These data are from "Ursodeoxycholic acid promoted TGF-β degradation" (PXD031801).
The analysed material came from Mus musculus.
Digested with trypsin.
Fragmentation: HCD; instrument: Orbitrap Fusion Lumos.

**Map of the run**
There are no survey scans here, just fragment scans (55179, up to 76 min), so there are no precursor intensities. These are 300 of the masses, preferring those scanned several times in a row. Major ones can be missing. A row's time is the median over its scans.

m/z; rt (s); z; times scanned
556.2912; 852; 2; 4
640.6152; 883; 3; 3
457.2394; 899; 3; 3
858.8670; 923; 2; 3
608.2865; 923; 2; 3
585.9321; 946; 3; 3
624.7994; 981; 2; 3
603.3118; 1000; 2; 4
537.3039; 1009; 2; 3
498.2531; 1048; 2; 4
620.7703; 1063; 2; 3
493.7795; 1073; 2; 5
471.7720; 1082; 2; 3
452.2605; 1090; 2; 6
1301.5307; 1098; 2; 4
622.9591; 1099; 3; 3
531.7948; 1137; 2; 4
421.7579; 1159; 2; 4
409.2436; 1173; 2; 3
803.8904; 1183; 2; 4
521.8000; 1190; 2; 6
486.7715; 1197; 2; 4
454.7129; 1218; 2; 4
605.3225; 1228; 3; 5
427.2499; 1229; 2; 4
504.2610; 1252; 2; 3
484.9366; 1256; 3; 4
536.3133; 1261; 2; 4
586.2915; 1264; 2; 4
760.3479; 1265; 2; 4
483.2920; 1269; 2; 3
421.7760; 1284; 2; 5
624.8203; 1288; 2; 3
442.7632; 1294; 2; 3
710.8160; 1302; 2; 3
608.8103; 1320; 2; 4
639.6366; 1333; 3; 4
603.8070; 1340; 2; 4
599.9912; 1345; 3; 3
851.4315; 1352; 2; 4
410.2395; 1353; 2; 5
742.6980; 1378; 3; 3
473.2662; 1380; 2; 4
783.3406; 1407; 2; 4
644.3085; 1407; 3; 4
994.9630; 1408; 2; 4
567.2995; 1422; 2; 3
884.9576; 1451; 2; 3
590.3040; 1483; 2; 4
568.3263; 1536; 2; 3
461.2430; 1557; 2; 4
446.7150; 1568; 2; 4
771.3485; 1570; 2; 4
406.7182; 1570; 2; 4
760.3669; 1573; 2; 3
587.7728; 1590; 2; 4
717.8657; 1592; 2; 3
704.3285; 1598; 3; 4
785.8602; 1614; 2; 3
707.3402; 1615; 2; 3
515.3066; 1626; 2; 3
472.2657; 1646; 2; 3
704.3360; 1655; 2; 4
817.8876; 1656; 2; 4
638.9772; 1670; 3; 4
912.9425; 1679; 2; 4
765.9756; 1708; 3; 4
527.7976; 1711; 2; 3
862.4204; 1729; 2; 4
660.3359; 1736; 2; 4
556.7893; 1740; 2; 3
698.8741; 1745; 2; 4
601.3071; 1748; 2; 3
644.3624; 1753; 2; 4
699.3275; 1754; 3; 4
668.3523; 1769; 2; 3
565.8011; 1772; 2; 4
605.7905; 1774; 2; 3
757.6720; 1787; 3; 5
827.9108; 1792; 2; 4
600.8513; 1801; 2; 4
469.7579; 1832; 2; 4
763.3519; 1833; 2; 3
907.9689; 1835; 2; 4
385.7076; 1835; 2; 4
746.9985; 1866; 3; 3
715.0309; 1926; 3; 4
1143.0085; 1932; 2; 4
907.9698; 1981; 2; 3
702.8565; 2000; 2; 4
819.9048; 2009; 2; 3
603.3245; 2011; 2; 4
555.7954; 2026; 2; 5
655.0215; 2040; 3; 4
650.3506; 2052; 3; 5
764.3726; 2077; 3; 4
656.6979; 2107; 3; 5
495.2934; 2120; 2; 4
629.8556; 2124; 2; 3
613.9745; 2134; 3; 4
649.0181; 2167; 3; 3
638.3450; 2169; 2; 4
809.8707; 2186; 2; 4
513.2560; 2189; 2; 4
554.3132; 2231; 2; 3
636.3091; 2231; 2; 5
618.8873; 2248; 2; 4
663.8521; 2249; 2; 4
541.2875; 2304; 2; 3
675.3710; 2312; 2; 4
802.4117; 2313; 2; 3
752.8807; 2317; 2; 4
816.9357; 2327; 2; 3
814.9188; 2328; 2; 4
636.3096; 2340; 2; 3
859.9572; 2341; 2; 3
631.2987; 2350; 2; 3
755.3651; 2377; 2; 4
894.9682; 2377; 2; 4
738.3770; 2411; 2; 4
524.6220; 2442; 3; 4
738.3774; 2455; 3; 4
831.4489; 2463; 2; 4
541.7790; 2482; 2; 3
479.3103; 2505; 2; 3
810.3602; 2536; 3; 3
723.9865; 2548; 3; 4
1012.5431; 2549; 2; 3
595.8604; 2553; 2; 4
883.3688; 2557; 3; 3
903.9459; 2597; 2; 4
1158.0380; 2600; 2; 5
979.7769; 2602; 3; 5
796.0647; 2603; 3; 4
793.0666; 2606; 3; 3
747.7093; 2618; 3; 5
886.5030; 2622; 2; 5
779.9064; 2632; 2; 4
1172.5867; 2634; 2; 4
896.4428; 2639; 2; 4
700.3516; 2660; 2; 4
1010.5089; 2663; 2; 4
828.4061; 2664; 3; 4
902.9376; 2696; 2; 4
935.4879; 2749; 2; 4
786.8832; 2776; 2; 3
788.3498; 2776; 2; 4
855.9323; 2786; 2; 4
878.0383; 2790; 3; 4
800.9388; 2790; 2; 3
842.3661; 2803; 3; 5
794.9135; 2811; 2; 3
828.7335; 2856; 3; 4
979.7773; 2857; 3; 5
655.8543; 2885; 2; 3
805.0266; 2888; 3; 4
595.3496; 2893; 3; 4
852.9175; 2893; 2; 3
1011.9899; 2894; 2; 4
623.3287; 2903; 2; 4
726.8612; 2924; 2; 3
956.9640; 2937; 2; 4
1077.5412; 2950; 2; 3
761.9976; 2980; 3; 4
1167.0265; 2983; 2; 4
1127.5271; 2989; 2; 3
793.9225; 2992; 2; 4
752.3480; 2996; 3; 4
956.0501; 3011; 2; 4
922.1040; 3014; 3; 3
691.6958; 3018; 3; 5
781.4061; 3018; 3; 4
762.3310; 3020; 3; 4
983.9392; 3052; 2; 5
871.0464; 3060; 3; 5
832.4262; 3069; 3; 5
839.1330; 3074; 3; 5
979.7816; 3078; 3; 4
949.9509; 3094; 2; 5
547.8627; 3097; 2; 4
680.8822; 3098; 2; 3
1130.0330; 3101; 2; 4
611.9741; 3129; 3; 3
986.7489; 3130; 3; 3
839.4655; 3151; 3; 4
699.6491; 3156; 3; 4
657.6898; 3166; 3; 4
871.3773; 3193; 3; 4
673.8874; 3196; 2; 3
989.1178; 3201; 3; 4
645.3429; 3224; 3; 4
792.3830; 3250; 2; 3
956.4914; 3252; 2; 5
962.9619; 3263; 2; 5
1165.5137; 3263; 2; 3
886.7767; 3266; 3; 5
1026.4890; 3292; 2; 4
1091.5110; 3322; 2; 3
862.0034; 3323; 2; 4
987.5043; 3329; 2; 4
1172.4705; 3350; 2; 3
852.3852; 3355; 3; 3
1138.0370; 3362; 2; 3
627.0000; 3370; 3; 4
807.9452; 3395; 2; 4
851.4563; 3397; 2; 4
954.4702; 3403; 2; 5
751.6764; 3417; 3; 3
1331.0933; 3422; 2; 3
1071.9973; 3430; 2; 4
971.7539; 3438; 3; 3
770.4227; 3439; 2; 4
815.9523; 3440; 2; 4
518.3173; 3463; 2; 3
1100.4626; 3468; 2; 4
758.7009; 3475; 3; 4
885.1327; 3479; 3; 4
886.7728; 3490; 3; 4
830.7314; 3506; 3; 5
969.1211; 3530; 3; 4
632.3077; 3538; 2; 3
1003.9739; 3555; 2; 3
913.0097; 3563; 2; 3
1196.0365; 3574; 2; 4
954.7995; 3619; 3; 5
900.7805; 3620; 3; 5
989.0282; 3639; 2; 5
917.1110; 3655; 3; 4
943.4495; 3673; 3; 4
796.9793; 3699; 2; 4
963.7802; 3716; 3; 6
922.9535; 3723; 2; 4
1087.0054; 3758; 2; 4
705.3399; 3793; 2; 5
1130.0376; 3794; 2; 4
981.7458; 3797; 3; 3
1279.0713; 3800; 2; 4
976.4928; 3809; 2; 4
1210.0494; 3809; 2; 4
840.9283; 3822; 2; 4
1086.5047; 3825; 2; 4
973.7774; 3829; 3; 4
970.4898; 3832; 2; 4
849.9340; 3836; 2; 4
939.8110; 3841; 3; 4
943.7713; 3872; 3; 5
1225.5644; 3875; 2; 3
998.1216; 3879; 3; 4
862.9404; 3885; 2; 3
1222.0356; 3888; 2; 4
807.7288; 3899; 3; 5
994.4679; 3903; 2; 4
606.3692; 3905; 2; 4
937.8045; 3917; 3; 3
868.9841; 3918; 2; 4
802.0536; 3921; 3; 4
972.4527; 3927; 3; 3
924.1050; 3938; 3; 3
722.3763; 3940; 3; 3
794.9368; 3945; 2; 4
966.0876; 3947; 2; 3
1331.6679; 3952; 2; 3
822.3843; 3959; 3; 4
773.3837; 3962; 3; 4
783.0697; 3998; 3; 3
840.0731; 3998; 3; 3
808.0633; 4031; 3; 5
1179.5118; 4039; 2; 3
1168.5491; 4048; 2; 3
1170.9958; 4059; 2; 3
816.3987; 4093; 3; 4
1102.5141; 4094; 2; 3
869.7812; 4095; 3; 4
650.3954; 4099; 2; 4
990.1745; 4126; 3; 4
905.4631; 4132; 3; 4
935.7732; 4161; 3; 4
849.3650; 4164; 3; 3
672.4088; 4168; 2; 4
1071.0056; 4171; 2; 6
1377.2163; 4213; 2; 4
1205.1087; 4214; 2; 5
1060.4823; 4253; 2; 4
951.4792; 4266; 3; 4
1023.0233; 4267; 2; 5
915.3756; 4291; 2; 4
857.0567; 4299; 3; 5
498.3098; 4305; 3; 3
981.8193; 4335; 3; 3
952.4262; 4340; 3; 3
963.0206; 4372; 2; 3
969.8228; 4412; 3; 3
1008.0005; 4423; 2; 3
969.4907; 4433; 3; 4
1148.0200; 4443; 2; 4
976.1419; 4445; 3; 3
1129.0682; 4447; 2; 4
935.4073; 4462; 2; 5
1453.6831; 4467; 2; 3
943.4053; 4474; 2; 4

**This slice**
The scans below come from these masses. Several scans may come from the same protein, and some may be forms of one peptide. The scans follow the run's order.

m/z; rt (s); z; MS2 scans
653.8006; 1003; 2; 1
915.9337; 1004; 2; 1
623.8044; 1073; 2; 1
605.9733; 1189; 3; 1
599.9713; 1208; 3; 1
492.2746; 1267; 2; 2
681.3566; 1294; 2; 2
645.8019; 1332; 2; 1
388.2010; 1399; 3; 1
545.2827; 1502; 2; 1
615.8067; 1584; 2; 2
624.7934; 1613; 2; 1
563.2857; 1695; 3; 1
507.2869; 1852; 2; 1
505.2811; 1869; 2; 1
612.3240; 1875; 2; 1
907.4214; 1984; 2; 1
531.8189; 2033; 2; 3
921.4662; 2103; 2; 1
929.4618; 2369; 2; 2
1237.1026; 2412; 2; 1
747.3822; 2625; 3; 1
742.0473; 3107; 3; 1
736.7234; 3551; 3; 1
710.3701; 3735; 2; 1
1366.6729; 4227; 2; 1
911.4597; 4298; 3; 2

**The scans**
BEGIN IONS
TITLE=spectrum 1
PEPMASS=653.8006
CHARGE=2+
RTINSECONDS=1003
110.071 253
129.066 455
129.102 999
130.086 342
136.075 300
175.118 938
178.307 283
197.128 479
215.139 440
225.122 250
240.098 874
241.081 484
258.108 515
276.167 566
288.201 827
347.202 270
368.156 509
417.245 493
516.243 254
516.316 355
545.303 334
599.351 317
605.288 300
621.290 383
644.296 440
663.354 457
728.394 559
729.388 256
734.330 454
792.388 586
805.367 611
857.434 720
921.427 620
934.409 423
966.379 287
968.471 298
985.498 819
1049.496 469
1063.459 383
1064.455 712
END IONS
Assigned peaks: 175.118 [y1], 288.201 [y2], 417.245 [y3], 516.316 [y4], 663.354 [y5], 792.388 [y6], 921.427 [y7], 1049.496 [y8], 258.108 [b2], 599.351 [y5-CH4SO], 728.394 [y6-CH4SO], 857.434 [y7-CH4SO], 985.498 [y8-CH4SO], 516.243 [y8-H2O(2+)], 240.098 [b2-H2O], 241.081 [b2-NH3], 368.156 [b3-H2O]
Best hit: EQQEEM[Oxidation]VELR (0.99)

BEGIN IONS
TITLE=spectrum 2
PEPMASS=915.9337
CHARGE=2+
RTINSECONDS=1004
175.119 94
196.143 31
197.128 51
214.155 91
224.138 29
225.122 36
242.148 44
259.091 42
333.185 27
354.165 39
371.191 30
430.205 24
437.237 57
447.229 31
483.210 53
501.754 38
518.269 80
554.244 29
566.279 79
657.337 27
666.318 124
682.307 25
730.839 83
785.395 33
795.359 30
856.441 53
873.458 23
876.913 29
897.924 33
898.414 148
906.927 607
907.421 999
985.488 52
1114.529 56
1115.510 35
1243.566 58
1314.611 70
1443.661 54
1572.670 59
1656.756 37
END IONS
Assigned peaks: 175.119 [y1], 333.185 [y3], 447.229 [y4], 518.269 [y5], 873.458 [y8], 437.237 [y8(2+)], 501.754 [y9(2+)], 566.279 [y10(2+)], 666.318 [y12(2+)], 730.839 [y13(2+)], 795.359 [y14(2+)], 242.148 [b2], 371.191 [b3], 1656.756 [b15], 430.205 [y4-NH3], 657.337 [y6-NH3], 785.395 [y7-NH3], 856.441 [y8-NH3], 985.488 [y9-NH3], 1114.529 [y10-NH3], 1243.566 [y11-NH3], 1314.611 [y12-NH3], 1443.661 [y13-NH3], 1572.670 [y14-NH3], 224.138 [b2-H2O], 225.122 [b2-NH3], 354.165 [b3-NH3], 483.210 [b4-NH3], 554.244 [b5-NH3], 682.307 [b6-H2O], 214.155 [a2], 906.927 [prec-H2O(2+)], 907.421 [prec-NH3(2+)], 259.091 [int. EE]
Best hit: QLEEAEEEAQRANASR (0.99)

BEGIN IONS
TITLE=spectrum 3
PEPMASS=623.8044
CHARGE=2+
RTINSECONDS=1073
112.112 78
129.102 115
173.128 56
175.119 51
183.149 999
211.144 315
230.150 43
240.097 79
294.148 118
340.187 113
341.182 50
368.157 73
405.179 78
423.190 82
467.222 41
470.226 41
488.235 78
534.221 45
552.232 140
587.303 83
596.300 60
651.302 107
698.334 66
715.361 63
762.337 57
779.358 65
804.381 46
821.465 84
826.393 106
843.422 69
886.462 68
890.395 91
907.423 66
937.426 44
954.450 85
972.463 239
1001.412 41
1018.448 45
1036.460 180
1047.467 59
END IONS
Assigned peaks: 294.148 [y2], 423.190 [y3], 552.232 [y4], 651.302 [y5], 779.358 [y6], 907.423 [y7], 1036.460 [y8], 211.144 [b2], 340.187 [b3], 596.300 [b5], 129.102 [y1-H2O], 230.150 [y2-CH4SO], 405.179 [y3-H2O], 488.235 [y4-CH4SO], 534.221 [y4-H2O], 587.303 [y5-CH4SO], 715.361 [y6-CH4SO], 762.337 [y6-NH3], 843.422 [y7-CH4SO], 890.395 [y7-NH3], 972.463 [y8-CH4SO], 1018.448 [y8-H2O], 183.149 [a2]
Best hit: [Delta:H(2)C(2)]-ALEQQVEEM[Oxidation]K (0.85); anything else (0.15)

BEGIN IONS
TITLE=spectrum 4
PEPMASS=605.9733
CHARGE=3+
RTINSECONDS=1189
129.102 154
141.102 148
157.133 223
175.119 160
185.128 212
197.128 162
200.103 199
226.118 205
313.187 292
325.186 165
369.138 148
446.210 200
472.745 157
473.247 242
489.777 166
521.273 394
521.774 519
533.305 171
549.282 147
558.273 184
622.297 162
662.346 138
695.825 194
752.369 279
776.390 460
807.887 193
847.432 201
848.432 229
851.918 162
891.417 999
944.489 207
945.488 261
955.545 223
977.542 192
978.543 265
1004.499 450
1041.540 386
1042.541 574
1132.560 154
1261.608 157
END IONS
Assigned peaks: 175.119 [y1], 533.305 [y4], 662.346 [y5], 776.390 [y6], 891.417 [y7], 446.210 [y7(2+)], 1004.499 [y8], 1132.560 [y9], 1261.608 [y10], 695.825 [y11(2+)], 752.369 [y12(2+)], 851.918 [y14(2+)], 185.128 [b2], 313.187 [b3], 558.273 [y9-NH3(2+)], 622.297 [y10-H2O(2+)], 807.887 [y13-NH3(2+)], 157.133 [a2], 200.103 [int. AQ]
Best hit: IAQLEEQLDNETKER (0.99)

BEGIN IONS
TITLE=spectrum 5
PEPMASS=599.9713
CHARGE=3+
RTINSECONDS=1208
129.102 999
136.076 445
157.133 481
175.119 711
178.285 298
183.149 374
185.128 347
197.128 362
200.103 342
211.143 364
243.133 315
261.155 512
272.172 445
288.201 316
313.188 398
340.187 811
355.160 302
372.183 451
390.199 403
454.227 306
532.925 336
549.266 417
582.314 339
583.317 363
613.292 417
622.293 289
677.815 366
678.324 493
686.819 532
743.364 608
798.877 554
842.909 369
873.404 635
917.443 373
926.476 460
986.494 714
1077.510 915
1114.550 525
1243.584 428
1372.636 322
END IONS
Assigned peaks: 175.119 [y1], 873.404 [y7], 986.494 [y8], 1114.550 [y9], 1243.584 [y10], 622.293 [y10(2+)], 1372.636 [y11], 686.819 [y11(2+)], 743.364 [y12(2+)], 842.909 [y14(2+)], 185.128 [b2], 313.188 [b3], 549.266 [y9-NH3(2+)], 613.292 [y10-H2O(2+)], 677.815 [y11-H2O(2+)], 798.877 [y13-NH3(2+)], 157.133 [a2], 200.103 [int. AQ], 243.133 [int. LE]
Best hit: IAQLEEQLD[Dehydrated]NETKER (0.40); IAQLEEQLDNET[Dehydrated]KER (0.20); IAQLEEQLDNE[Dehydrated]TKER (0.15); IAQLEEQLDNETKE[Dehydrated]R (0.15)

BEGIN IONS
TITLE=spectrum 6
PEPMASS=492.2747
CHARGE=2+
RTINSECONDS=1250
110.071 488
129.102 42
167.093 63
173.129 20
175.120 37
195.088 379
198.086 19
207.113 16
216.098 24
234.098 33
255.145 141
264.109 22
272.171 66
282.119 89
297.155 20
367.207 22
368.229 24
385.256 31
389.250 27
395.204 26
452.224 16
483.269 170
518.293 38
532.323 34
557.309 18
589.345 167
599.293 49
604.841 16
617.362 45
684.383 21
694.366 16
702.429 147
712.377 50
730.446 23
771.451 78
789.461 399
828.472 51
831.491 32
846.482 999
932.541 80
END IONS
Assigned peaks: 175.120 [y1], 272.171 [y2], 385.256 [y3], 532.323 [y4], 589.345 [y5], 702.429 [y6], 789.461 [y7], 846.482 [y8], 195.088 [b2], 282.119 [b3], 395.204 [b4], 452.224 [b5], 599.293 [b6], 712.377 [b7], 255.145 [y2-NH3], 368.229 [y3-NH3], 771.451 [y7-H2O], 828.472 [y8-H2O], 264.109 [b3-H2O], 694.366 [b7-H2O], 167.093 [a2], 367.207 [a4], 684.383 [a7], 483.269 [prec-H2O(2+)], 110.071 [immonium H]
Best hit: HGSLGFLPR (0.99)
Likely also present: AGVNTVTTLVENKK (3+, m/z 491.95): 389.250 [y3], 518.293 [y4], 617.362 [y5], 730.446 [y6], 831.491 [y7], 932.541 [y8]

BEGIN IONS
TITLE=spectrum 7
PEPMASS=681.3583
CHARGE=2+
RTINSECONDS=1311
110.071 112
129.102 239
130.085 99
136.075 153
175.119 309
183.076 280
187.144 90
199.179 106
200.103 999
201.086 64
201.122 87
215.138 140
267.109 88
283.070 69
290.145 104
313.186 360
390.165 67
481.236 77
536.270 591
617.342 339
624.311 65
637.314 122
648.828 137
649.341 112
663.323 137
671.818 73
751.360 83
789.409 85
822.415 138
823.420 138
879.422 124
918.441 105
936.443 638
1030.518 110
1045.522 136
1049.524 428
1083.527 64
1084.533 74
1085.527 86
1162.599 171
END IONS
Assigned peaks: 536.270 [y4], 637.314 [y5], 751.360 [y6], 879.422 [y8], 936.443 [y9], 1049.524 [y10], 1162.599 [y11], 200.103 [b2], 313.186 [b3], 129.102 [y1-H2O], 130.085 [y1-NH3], 918.441 [y9-H2O], 183.076 [b2-NH3], 390.165 [int. PYE], 136.075 [immonium Y]
Best hit: AQILGGANTPYEK (0.99)
Source protein: Ubiquitin-conjugating enzyme E2 T (Ube2t, Q9CQ37)

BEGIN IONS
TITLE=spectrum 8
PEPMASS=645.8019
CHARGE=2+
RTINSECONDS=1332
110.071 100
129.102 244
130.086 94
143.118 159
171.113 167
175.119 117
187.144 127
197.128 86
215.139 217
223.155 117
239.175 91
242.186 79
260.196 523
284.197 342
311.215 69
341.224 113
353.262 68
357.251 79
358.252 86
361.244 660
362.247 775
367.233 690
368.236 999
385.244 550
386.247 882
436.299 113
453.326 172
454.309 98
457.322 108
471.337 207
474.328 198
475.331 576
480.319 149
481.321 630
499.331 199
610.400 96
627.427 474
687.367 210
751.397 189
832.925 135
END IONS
Assigned peaks: 175.119 [y1]
Best hit: EQQEEMVELR (0.60); anything else (0.40)

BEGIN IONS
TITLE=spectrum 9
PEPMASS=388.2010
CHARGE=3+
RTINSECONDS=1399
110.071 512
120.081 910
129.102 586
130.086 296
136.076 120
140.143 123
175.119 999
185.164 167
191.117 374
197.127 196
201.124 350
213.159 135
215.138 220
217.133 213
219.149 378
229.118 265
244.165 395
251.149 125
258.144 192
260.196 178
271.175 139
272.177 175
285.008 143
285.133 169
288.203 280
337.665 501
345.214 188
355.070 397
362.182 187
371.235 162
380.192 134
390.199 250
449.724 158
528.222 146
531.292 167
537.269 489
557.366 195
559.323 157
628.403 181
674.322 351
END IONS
Assigned peaks: 390.199 [y3], 537.269 [y4], 674.322 [y5], 337.665 [y5(2+)], 129.102 [y1-H2O], 130.086 [y1-NH3], 258.144 [y2-H2O], 449.724 [y7-H2O(2+)], 219.149 [a2], 362.182 [int. EIH-H2O], 380.192 [int. EIH], 528.222 [int. HFNE], 110.071 [immonium H], 120.081 [immonium F]
Best hit: FVEIHFNEK (0.80); anything else (0.20)

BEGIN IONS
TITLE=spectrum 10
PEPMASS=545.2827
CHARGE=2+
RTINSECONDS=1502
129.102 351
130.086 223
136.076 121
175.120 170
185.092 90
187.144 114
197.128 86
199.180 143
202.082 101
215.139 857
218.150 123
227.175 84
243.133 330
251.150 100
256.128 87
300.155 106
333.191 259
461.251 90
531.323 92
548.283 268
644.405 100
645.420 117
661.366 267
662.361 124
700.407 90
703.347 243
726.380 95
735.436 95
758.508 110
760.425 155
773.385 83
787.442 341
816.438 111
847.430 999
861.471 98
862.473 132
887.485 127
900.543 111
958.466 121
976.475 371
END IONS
Assigned peaks: 333.191 [y2], 461.251 [y3], 548.283 [y4], 661.366 [y5], 847.430 [y7], 976.475 [y8], 243.133 [b2], 300.155 [b3], 129.102 [y1-H2O], 130.086 [y1-NH3], 773.385 [y6-NH3], 958.466 [y8-H2O], 215.139 [a2]
Best hit: LEGELSQWK (0.99)

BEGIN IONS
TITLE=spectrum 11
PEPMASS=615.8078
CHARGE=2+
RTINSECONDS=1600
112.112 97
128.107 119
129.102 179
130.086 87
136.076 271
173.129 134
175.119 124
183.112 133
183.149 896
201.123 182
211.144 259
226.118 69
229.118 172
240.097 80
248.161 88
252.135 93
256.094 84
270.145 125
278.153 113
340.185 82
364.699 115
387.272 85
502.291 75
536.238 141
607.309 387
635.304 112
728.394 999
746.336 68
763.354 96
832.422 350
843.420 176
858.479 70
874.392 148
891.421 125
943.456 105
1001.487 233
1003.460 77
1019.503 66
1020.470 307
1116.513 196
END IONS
Compared with scan 3, the neutral mass is about 15.99 Da lighter. Recurring here: that scan's b2 and b3. Moved by the same mass: scan 3's y2 to 278.153, y4 to 536.238, y5 to 635.304, y7 to 891.421, y8 to 1020.470.
Assigned peaks: 278.153 [y2], 536.238 [y4], 635.304 [y5], 891.421 [y7], 1020.470 [y8], 211.144 [b2], 340.185 [b3], 129.102 [y1-H2O], 130.086 [y1-NH3], 746.336 [y6-NH3], 874.392 [y7-NH3], 1116.513 [y9-NH3], 183.149 [a2]
Best hit: [Delta:H(2)C(2)]-ALEQQVEEMK (0.85); anything else (0.15)

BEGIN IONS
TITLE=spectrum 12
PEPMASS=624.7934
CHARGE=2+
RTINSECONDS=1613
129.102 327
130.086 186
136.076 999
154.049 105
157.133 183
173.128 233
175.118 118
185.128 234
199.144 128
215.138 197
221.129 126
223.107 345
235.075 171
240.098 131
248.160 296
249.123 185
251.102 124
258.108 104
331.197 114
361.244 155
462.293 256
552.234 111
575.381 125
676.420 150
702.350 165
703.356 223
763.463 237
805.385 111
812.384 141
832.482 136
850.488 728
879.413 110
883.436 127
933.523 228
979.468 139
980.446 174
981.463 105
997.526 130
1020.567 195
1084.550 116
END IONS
Assigned peaks: -
Best hit: unassigned

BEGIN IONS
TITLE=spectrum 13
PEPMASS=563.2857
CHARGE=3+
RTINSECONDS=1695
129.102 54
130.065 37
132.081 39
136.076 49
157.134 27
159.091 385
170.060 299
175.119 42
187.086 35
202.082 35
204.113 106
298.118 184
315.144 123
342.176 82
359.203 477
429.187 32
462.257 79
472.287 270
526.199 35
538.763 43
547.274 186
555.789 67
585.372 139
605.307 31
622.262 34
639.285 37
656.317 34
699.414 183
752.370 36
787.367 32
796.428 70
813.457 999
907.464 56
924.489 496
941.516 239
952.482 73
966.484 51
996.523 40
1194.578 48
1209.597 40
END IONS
Assigned peaks: 175.119 [y1], 1194.578 [y10], 752.370 [y13(2+)], 157.134 [a2], 136.076 [immonium Y]
Best hit: ALATHPGISFYEEPR (0.60); anything else (0.40)
Source protein: General transcription factor 3C polypeptide 1 (Gtf3c1, Q8K284), if the peptide is right

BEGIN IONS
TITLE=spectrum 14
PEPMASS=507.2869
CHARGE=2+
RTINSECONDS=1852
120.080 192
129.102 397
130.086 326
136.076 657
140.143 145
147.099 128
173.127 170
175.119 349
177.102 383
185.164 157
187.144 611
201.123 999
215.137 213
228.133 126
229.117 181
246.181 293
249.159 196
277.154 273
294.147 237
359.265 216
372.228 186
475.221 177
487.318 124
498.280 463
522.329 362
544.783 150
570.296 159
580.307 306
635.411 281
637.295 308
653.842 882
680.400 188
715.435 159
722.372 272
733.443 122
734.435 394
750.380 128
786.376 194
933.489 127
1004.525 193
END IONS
Assigned peaks: 246.181 [y2], 359.265 [y3], 522.329 [y4], 635.411 [y5], 129.102 [y1-H2O], 130.086 [y1-NH3], 475.221 [b4-NH3], 637.295 [b5-H2O], 750.380 [b6-H2O], 498.280 [prec-H2O(2+)], 136.076 [immonium Y]
Best hit: QSYLYLVK (0.99)

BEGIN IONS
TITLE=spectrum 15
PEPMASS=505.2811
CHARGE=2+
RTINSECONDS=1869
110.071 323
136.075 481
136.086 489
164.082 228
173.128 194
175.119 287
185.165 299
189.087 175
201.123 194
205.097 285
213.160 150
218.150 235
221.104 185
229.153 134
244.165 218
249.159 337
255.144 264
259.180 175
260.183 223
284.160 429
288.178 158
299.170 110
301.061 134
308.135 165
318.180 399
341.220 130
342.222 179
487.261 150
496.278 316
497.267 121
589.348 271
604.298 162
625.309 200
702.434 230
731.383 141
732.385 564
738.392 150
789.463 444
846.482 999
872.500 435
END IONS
Against scan 6, this peptide measures about 26.01 Da heavier. Recurring here: scan 6's y1, y5, y6, y7 and y8. Shifted by that mass: that scan's b2 to 221.104, b3 to 308.135, b6 to 625.309, b7 to 738.392.
Assigned peaks: 175.119 [y1], 589.348 [y5], 702.434 [y6], 789.463 [y7], 846.482 [y8], 164.082 [b1], 221.104 [b2], 308.135 [b3], 625.309 [b6], 738.392 [b7], 255.144 [y2-NH3], 136.086 [a1], 496.278 [prec-H2O(2+)], 173.128 [int. SL-CO], 201.123 [int. SL], 205.097 [int. GF], 318.180 [int. LGF], 110.071 [immonium H]
Best hit: [Delta:H(2)C(2)]-HGSLGFLPR (0.70); anything else (0.30)

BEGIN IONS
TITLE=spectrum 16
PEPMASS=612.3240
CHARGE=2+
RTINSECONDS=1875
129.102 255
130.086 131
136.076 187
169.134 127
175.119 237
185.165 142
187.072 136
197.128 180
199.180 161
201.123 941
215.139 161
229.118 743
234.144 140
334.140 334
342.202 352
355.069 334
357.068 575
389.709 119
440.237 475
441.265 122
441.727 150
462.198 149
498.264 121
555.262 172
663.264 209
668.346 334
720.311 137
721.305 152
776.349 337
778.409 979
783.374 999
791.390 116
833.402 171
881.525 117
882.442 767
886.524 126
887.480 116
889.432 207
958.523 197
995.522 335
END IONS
Assigned peaks: 175.119 [y1], 440.237 [y3], 555.262 [y4], 668.346 [y5], 783.374 [y6], 882.442 [y7], 441.727 [y7(2+)], 995.522 [y8], 498.264 [y8(2+)], 229.118 [b2], 342.202 [b3], 441.265 [b4], 201.123 [a2]
Best hit: DLLVDLDHQR (0.99)

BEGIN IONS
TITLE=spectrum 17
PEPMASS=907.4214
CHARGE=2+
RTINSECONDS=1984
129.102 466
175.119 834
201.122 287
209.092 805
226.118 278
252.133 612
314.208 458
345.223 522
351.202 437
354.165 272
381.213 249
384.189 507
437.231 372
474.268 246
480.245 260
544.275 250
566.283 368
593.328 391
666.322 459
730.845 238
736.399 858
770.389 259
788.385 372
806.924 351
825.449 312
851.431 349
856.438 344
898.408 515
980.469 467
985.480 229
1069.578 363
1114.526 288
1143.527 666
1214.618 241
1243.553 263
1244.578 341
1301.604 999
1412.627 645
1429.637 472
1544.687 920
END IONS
Assigned peaks: -
Best hit: none found

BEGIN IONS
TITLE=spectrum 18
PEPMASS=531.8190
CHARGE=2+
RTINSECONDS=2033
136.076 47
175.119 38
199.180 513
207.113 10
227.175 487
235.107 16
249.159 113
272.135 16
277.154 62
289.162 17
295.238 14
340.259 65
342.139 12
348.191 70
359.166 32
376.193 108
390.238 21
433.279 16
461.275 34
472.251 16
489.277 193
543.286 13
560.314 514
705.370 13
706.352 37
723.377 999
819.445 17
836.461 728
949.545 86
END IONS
Assigned peaks: -
Best hit: unknown

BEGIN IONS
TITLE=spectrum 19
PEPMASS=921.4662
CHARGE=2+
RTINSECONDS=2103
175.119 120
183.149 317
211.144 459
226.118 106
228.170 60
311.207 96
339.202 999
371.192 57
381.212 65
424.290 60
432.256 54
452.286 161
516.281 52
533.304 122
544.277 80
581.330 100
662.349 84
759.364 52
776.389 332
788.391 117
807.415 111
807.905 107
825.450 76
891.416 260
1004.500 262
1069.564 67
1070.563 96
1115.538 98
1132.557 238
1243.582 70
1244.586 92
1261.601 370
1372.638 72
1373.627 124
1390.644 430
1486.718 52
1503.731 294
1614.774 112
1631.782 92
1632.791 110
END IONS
Compared with scan 4, the neutral mass is about 26.02 Da heavier. Recurring here: that scan's y1, y4, y5, y6, y7, y8, y9 and y10. Moved by the same mass: scan 4's b2 to 211.144, b3 to 339.202.
Assigned peaks: 175.119 [y1], 432.256 [y3], 533.304 [y4], 662.349 [y5], 776.389 [y6], 891.416 [y7], 1004.500 [y8], 1132.557 [y9], 1261.601 [y10], 1390.644 [y11], 1503.731 [y12], 1631.782 [y13], 211.144 [b2], 339.202 [b3], 452.286 [b4], 581.330 [b5], 516.281 [y4-NH3], 759.364 [y6-NH3], 1115.538 [y9-NH3], 1243.582 [y10-H2O], 1244.586 [y10-NH3], 1372.638 [y11-H2O], 1373.627 [y11-NH3], 1614.774 [y13-NH3], 183.149 [a2], 311.207 [a3], 424.290 [a4], 371.192 [int. QLE], 1632.791 [y13 M+1]
Best hit: [Delta:H(2)C(2)]-IAQLEEQLDNETKER (0.85); anything else (0.15)

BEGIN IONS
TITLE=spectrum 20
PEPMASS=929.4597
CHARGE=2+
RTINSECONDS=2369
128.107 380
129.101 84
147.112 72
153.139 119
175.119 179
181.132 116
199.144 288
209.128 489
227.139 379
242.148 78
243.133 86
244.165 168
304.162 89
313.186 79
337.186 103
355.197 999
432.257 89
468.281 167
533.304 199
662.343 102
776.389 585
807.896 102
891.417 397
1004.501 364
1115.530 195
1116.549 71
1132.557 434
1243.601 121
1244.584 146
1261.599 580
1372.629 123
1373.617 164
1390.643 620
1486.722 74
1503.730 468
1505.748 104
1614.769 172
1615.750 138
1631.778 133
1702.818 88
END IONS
Relative to scan 4, the neutral mass is about 42.01 Da heavier. The peaks in common include scan 4's y1, y4, y5, y6, y7, y8, y9 and y10. Shifted by that mass: that scan's b2 to 227.139, b3 to 355.197.
Assigned peaks: 175.119 [y1], 304.162 [y2], 432.257 [y3], 533.304 [y4], 662.343 [y5], 776.389 [y6], 891.417 [y7], 1004.501 [y8], 1132.557 [y9], 1261.599 [y10], 1390.643 [y11], 1503.730 [y12], 1631.778 [y13], 1702.818 [y14], 227.139 [b2], 355.197 [b3], 468.281 [b4], 1115.530 [y9-NH3], 1243.601 [y10-H2O], 1244.584 [y10-NH3], 1372.629 [y11-H2O], 1373.617 [y11-NH3], 1614.769 [y13-NH3], 209.128 [b2-H2O], 337.186 [b3-H2O], 128.107 [a1], 199.144 [a2], 242.148 [int. QL], 243.133 [int. LE], 313.186 [int. AQL]
Best hit: [Acetyl]-IAQLEEQLDNETKER (0.85); anything else (0.15)

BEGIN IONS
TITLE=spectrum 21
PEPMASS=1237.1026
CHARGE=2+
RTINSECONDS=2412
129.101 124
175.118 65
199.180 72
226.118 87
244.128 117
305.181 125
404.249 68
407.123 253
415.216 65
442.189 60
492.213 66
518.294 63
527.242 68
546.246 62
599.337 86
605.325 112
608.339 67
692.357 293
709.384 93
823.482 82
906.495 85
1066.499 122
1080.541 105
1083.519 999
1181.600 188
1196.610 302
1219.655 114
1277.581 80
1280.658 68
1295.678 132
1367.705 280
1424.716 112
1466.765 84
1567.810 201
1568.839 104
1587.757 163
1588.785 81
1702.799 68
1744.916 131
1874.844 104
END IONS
Assigned peaks: 175.118 [y1], 1083.519 [y9], 1196.610 [y10], 1295.678 [y11], 1424.716 [y12], 1587.757 [y13], 1702.799 [y14], 1874.844 [y16], 1066.499 [y18(2+)], 599.337 [b5], 1277.581 [b11], 199.180 [a2], 244.128 [int. DK]
Best hit: IIDKEGDDYEVIPNSNFYVSR (0.60); IIDKEGDDYEVLPNSNFYVSR (0.30)
Likely also present: M[Oxidation]SGDLSSNVTVSVTSSTISSNVASK (2+, m/z 1237.59): 305.181 [y3], 404.249 [y4], 407.123 [b4], 518.294 [y5], 605.325 [y6], 692.357 [y7], 1080.541 [y11], 1181.600 [y12], 1280.658 [y13], 1466.765 [y15], 1567.810 [y16]

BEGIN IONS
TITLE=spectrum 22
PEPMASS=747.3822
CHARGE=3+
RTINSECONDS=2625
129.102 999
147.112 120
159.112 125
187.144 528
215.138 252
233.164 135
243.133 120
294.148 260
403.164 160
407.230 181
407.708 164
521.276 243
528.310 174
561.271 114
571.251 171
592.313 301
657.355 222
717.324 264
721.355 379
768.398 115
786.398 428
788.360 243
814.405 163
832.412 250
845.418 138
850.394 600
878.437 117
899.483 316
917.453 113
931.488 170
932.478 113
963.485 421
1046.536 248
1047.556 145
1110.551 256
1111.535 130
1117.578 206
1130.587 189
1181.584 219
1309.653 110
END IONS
Assigned peaks: 147.112 [y1], 294.148 [y2], 407.230 [y3], 521.276 [y4], 592.313 [y5], 721.355 [y6], 850.394 [y7], 963.485 [y8], 1110.551 [y9], 1181.584 [y10], 1309.653 [y11], 215.138 [b2], 832.412 [b8], 931.488 [b9], 1130.587 [b11], 917.453 [b17(2+)], 129.102 [y1-H2O], 528.310 [y5-CH4SO], 657.355 [y6-CH4SO], 786.398 [y7-CH4SO], 899.483 [y8-CH4SO], 814.405 [b8-H2O], 407.708 [b8-H2O(2+)], 187.144 [a2], 243.133 [int. LE], 403.164 [int. PGTM[Oxidation]]
Best hit: TLKPGTM[Oxidation]SVQAFLEEANLM[Oxidation]K (0.99)

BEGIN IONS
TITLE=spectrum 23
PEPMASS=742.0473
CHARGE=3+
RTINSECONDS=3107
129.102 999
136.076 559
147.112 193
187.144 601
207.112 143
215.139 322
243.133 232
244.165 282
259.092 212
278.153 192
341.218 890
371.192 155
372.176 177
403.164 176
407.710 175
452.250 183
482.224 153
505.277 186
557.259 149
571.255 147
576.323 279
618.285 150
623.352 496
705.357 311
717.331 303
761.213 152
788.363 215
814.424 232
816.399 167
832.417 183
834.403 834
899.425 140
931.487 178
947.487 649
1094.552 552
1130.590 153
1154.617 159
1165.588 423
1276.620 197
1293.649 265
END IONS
Compared with scan 22, the neutral mass is about 16.00 Da lighter. Shared peaks include scan 22's b2, b8, b9, b11 and y1. Shifted by that mass: scan 22's y4 to 505.277, y6 to 705.357, y7 to 834.403, y8 to 947.487, y9 to 1094.552.
Assigned peaks: 147.112 [y1], 278.153 [y2], 505.277 [y4], 576.323 [y5], 705.357 [y6], 834.403 [y7], 947.487 [y8], 1094.552 [y9], 1165.588 [y10], 1293.649 [y11], 215.139 [b2], 832.417 [b8], 931.487 [b9], 1130.590 [b11], 129.102 [y1-H2O], 816.399 [y7-H2O], 1276.620 [y11-NH3], 814.424 [b8-H2O], 407.710 [b8-H2O(2+)], 187.144 [a2], 243.133 [int. LE], 259.092 [int. EE], 372.176 [int. LEE], 403.164 [int. PGTM[Oxidation]]
Best hit: TLKPGTM[Oxidation]SVQAFLEEANLMK (0.99)

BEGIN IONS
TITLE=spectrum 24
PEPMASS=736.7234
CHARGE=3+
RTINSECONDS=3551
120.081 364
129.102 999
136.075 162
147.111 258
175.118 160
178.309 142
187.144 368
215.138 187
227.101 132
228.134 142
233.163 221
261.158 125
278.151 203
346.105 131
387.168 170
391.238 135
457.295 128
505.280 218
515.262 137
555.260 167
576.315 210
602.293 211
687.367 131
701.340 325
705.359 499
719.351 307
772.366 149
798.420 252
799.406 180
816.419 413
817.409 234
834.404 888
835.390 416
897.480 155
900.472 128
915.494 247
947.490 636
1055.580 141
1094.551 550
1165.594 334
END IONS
Against scan 23, this peptide measures about 15.97 Da lighter. Recurring here: scan 23's y2, y4, y5, y6, y7, y8, y9 and y10.
Assigned peaks: 147.111 [y1], 278.151 [y2], 391.238 [y3], 505.280 [y4], 576.315 [y5], 705.359 [y6], 834.404 [y7], 947.490 [y8], 1094.551 [y9], 1165.594 [y10], 215.138 [b2], 816.419 [b8], 915.494 [b9], 129.102 [y1-H2O], 798.420 [b8-H2O], 799.406 [b8-NH3], 897.480 [b9-H2O], 187.144 [a2], 228.134 [int. VQ], 233.163 [int. FL-CO], 261.158 [int. FL], 387.168 [int. PGTM], 120.081 [immonium F]
Best hit: TLKPGTMSVQAFLEEANLMK (0.90)

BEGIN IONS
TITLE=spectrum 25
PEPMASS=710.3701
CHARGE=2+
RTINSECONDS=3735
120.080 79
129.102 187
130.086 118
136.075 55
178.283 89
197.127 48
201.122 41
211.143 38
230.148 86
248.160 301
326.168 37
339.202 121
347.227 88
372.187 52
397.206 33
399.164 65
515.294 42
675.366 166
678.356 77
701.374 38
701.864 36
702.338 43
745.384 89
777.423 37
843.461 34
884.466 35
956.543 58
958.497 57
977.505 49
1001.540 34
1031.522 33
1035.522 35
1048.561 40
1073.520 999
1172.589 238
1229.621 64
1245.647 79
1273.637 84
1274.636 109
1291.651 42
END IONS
Assigned peaks: 248.160 [y2], 347.227 [y3], 745.384 [y6], 1048.561 [y8], 372.187 [b3], 675.366 [b5], 958.497 [b7], 1073.520 [b8], 1172.589 [b9], 1273.637 [b10], 129.102 [y1-H2O], 130.086 [y1-NH3], 230.148 [y2-H2O], 884.466 [y7-NH3], 1031.522 [y8-NH3], 1245.647 [a10], 701.374 [prec-H2O(2+)], 701.864 [prec-NH3(2+)], 201.122 [int. VT], 399.164 [int. PWD], 120.080 [immonium F], 1274.636 [b10 M+1]
Best hit: Q[Ammonia-loss]FLFRPWDVTK (0.70); anything else (0.30)

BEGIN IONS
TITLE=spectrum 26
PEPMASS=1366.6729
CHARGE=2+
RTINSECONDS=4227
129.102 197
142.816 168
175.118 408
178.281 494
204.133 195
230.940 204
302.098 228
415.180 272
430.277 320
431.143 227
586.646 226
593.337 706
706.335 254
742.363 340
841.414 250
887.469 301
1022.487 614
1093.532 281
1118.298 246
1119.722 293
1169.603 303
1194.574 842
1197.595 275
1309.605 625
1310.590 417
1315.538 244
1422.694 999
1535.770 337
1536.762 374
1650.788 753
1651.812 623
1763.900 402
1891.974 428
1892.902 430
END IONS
Assigned peaks: 175.118 [y1], 430.277 [y4], 593.337 [y5], 1022.487 [y9], 1093.532 [y10], 1194.574 [y11], 1309.605 [y12], 1422.694 [y13], 1535.770 [y14], 1650.788 [y15], 1763.900 [y16], 1891.974 [y17], 742.363 [b7], 841.414 [b8], 1197.595 [b11], 1169.603 [a11], 302.098 [int. DGE], 415.180 [int. LDGE], 431.143 [int. DGEE], 1536.762 [y14 M+1]
Best hit: VVLDGEEVQIDILDTAGQEDYAAIR (0.90)

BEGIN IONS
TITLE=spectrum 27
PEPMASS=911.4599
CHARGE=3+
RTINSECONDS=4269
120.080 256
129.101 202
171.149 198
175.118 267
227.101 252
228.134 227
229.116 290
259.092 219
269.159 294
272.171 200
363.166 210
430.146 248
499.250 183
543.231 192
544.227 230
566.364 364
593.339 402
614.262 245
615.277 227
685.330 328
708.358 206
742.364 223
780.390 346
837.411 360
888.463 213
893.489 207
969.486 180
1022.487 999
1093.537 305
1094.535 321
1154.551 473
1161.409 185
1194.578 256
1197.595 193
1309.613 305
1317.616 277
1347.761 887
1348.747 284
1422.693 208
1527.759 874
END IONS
The same neutral mass as scan 26, at another charge. Recurring here: scan 26's b11, y1, y5, y9, y10, y11, y12 and y13.
Assigned peaks: 175.118 [y1], 593.339 [y5], 708.358 [y6], 837.411 [y7], 1022.487 [y9], 1093.537 [y10], 1194.578 [y11], 1309.613 [y12], 1422.693 [y13], 742.364 [b7], 969.486 [b9], 1197.595 [b11], 171.149 [a2], 1094.535 [y10 M+1]
Best hit: VVLDGEEVQIDILDTAGQEDYAAIR (0.99)

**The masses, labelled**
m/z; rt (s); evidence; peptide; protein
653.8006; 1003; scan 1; EQQEEM[Oxidation]VELR; -
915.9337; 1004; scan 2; QLEEAEEEAQRANASR; -
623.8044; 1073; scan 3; [Delta:H(2)C(2)]-ALEQQVEEM[Oxidation]K; -
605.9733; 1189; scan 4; IAQLEEQLDNETKER; -
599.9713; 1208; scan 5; IAQLEEQLD[Dehydrated]NETKER (site uncertain); -
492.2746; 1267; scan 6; HGSLGFLPR; -
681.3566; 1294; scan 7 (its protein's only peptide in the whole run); AQILGGANTPYEK; Ube2t (rests on one peptide)
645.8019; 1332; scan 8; EQQEEMVELR (uncertain); -
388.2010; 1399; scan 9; FVEIHFNEK (uncertain); -
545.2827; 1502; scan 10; LEGELSQWK; -
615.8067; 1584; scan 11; [Delta:H(2)C(2)]-ALEQQVEEMK; -
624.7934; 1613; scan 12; unassigned; -
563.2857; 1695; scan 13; ALATHPGISFYEEPR (uncertain); Gtf3c1, if the peptide is right
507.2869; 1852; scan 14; QSYLYLVK; -
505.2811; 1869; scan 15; [Delta:H(2)C(2)]-HGSLGFLPR (uncertain); -
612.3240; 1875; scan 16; DLLVDLDHQR; -
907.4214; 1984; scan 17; unassigned; -
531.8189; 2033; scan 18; unassigned; -
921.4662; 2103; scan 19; [Delta:H(2)C(2)]-IAQLEEQLDNETKER; -
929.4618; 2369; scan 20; [Acetyl]-IAQLEEQLDNETKER; -
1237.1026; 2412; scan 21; IIDKEGDDYEVIPNSNFYVSR (I or L uncertain); -
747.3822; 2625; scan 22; TLKPGTM[Oxidation]SVQAFLEEANLM[Oxidation]K; -
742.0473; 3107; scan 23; TLKPGTM[Oxidation]SVQAFLEEANLMK; -
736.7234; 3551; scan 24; TLKPGTMSVQAFLEEANLMK; -
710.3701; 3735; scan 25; Q[Ammonia-loss]FLFRPWDVTK (uncertain); -
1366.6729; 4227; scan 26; VVLDGEEVQIDILDTAGQEDYAAIR; -
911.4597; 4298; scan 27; VVLDGEEVQIDILDTAGQEDYAAIR; -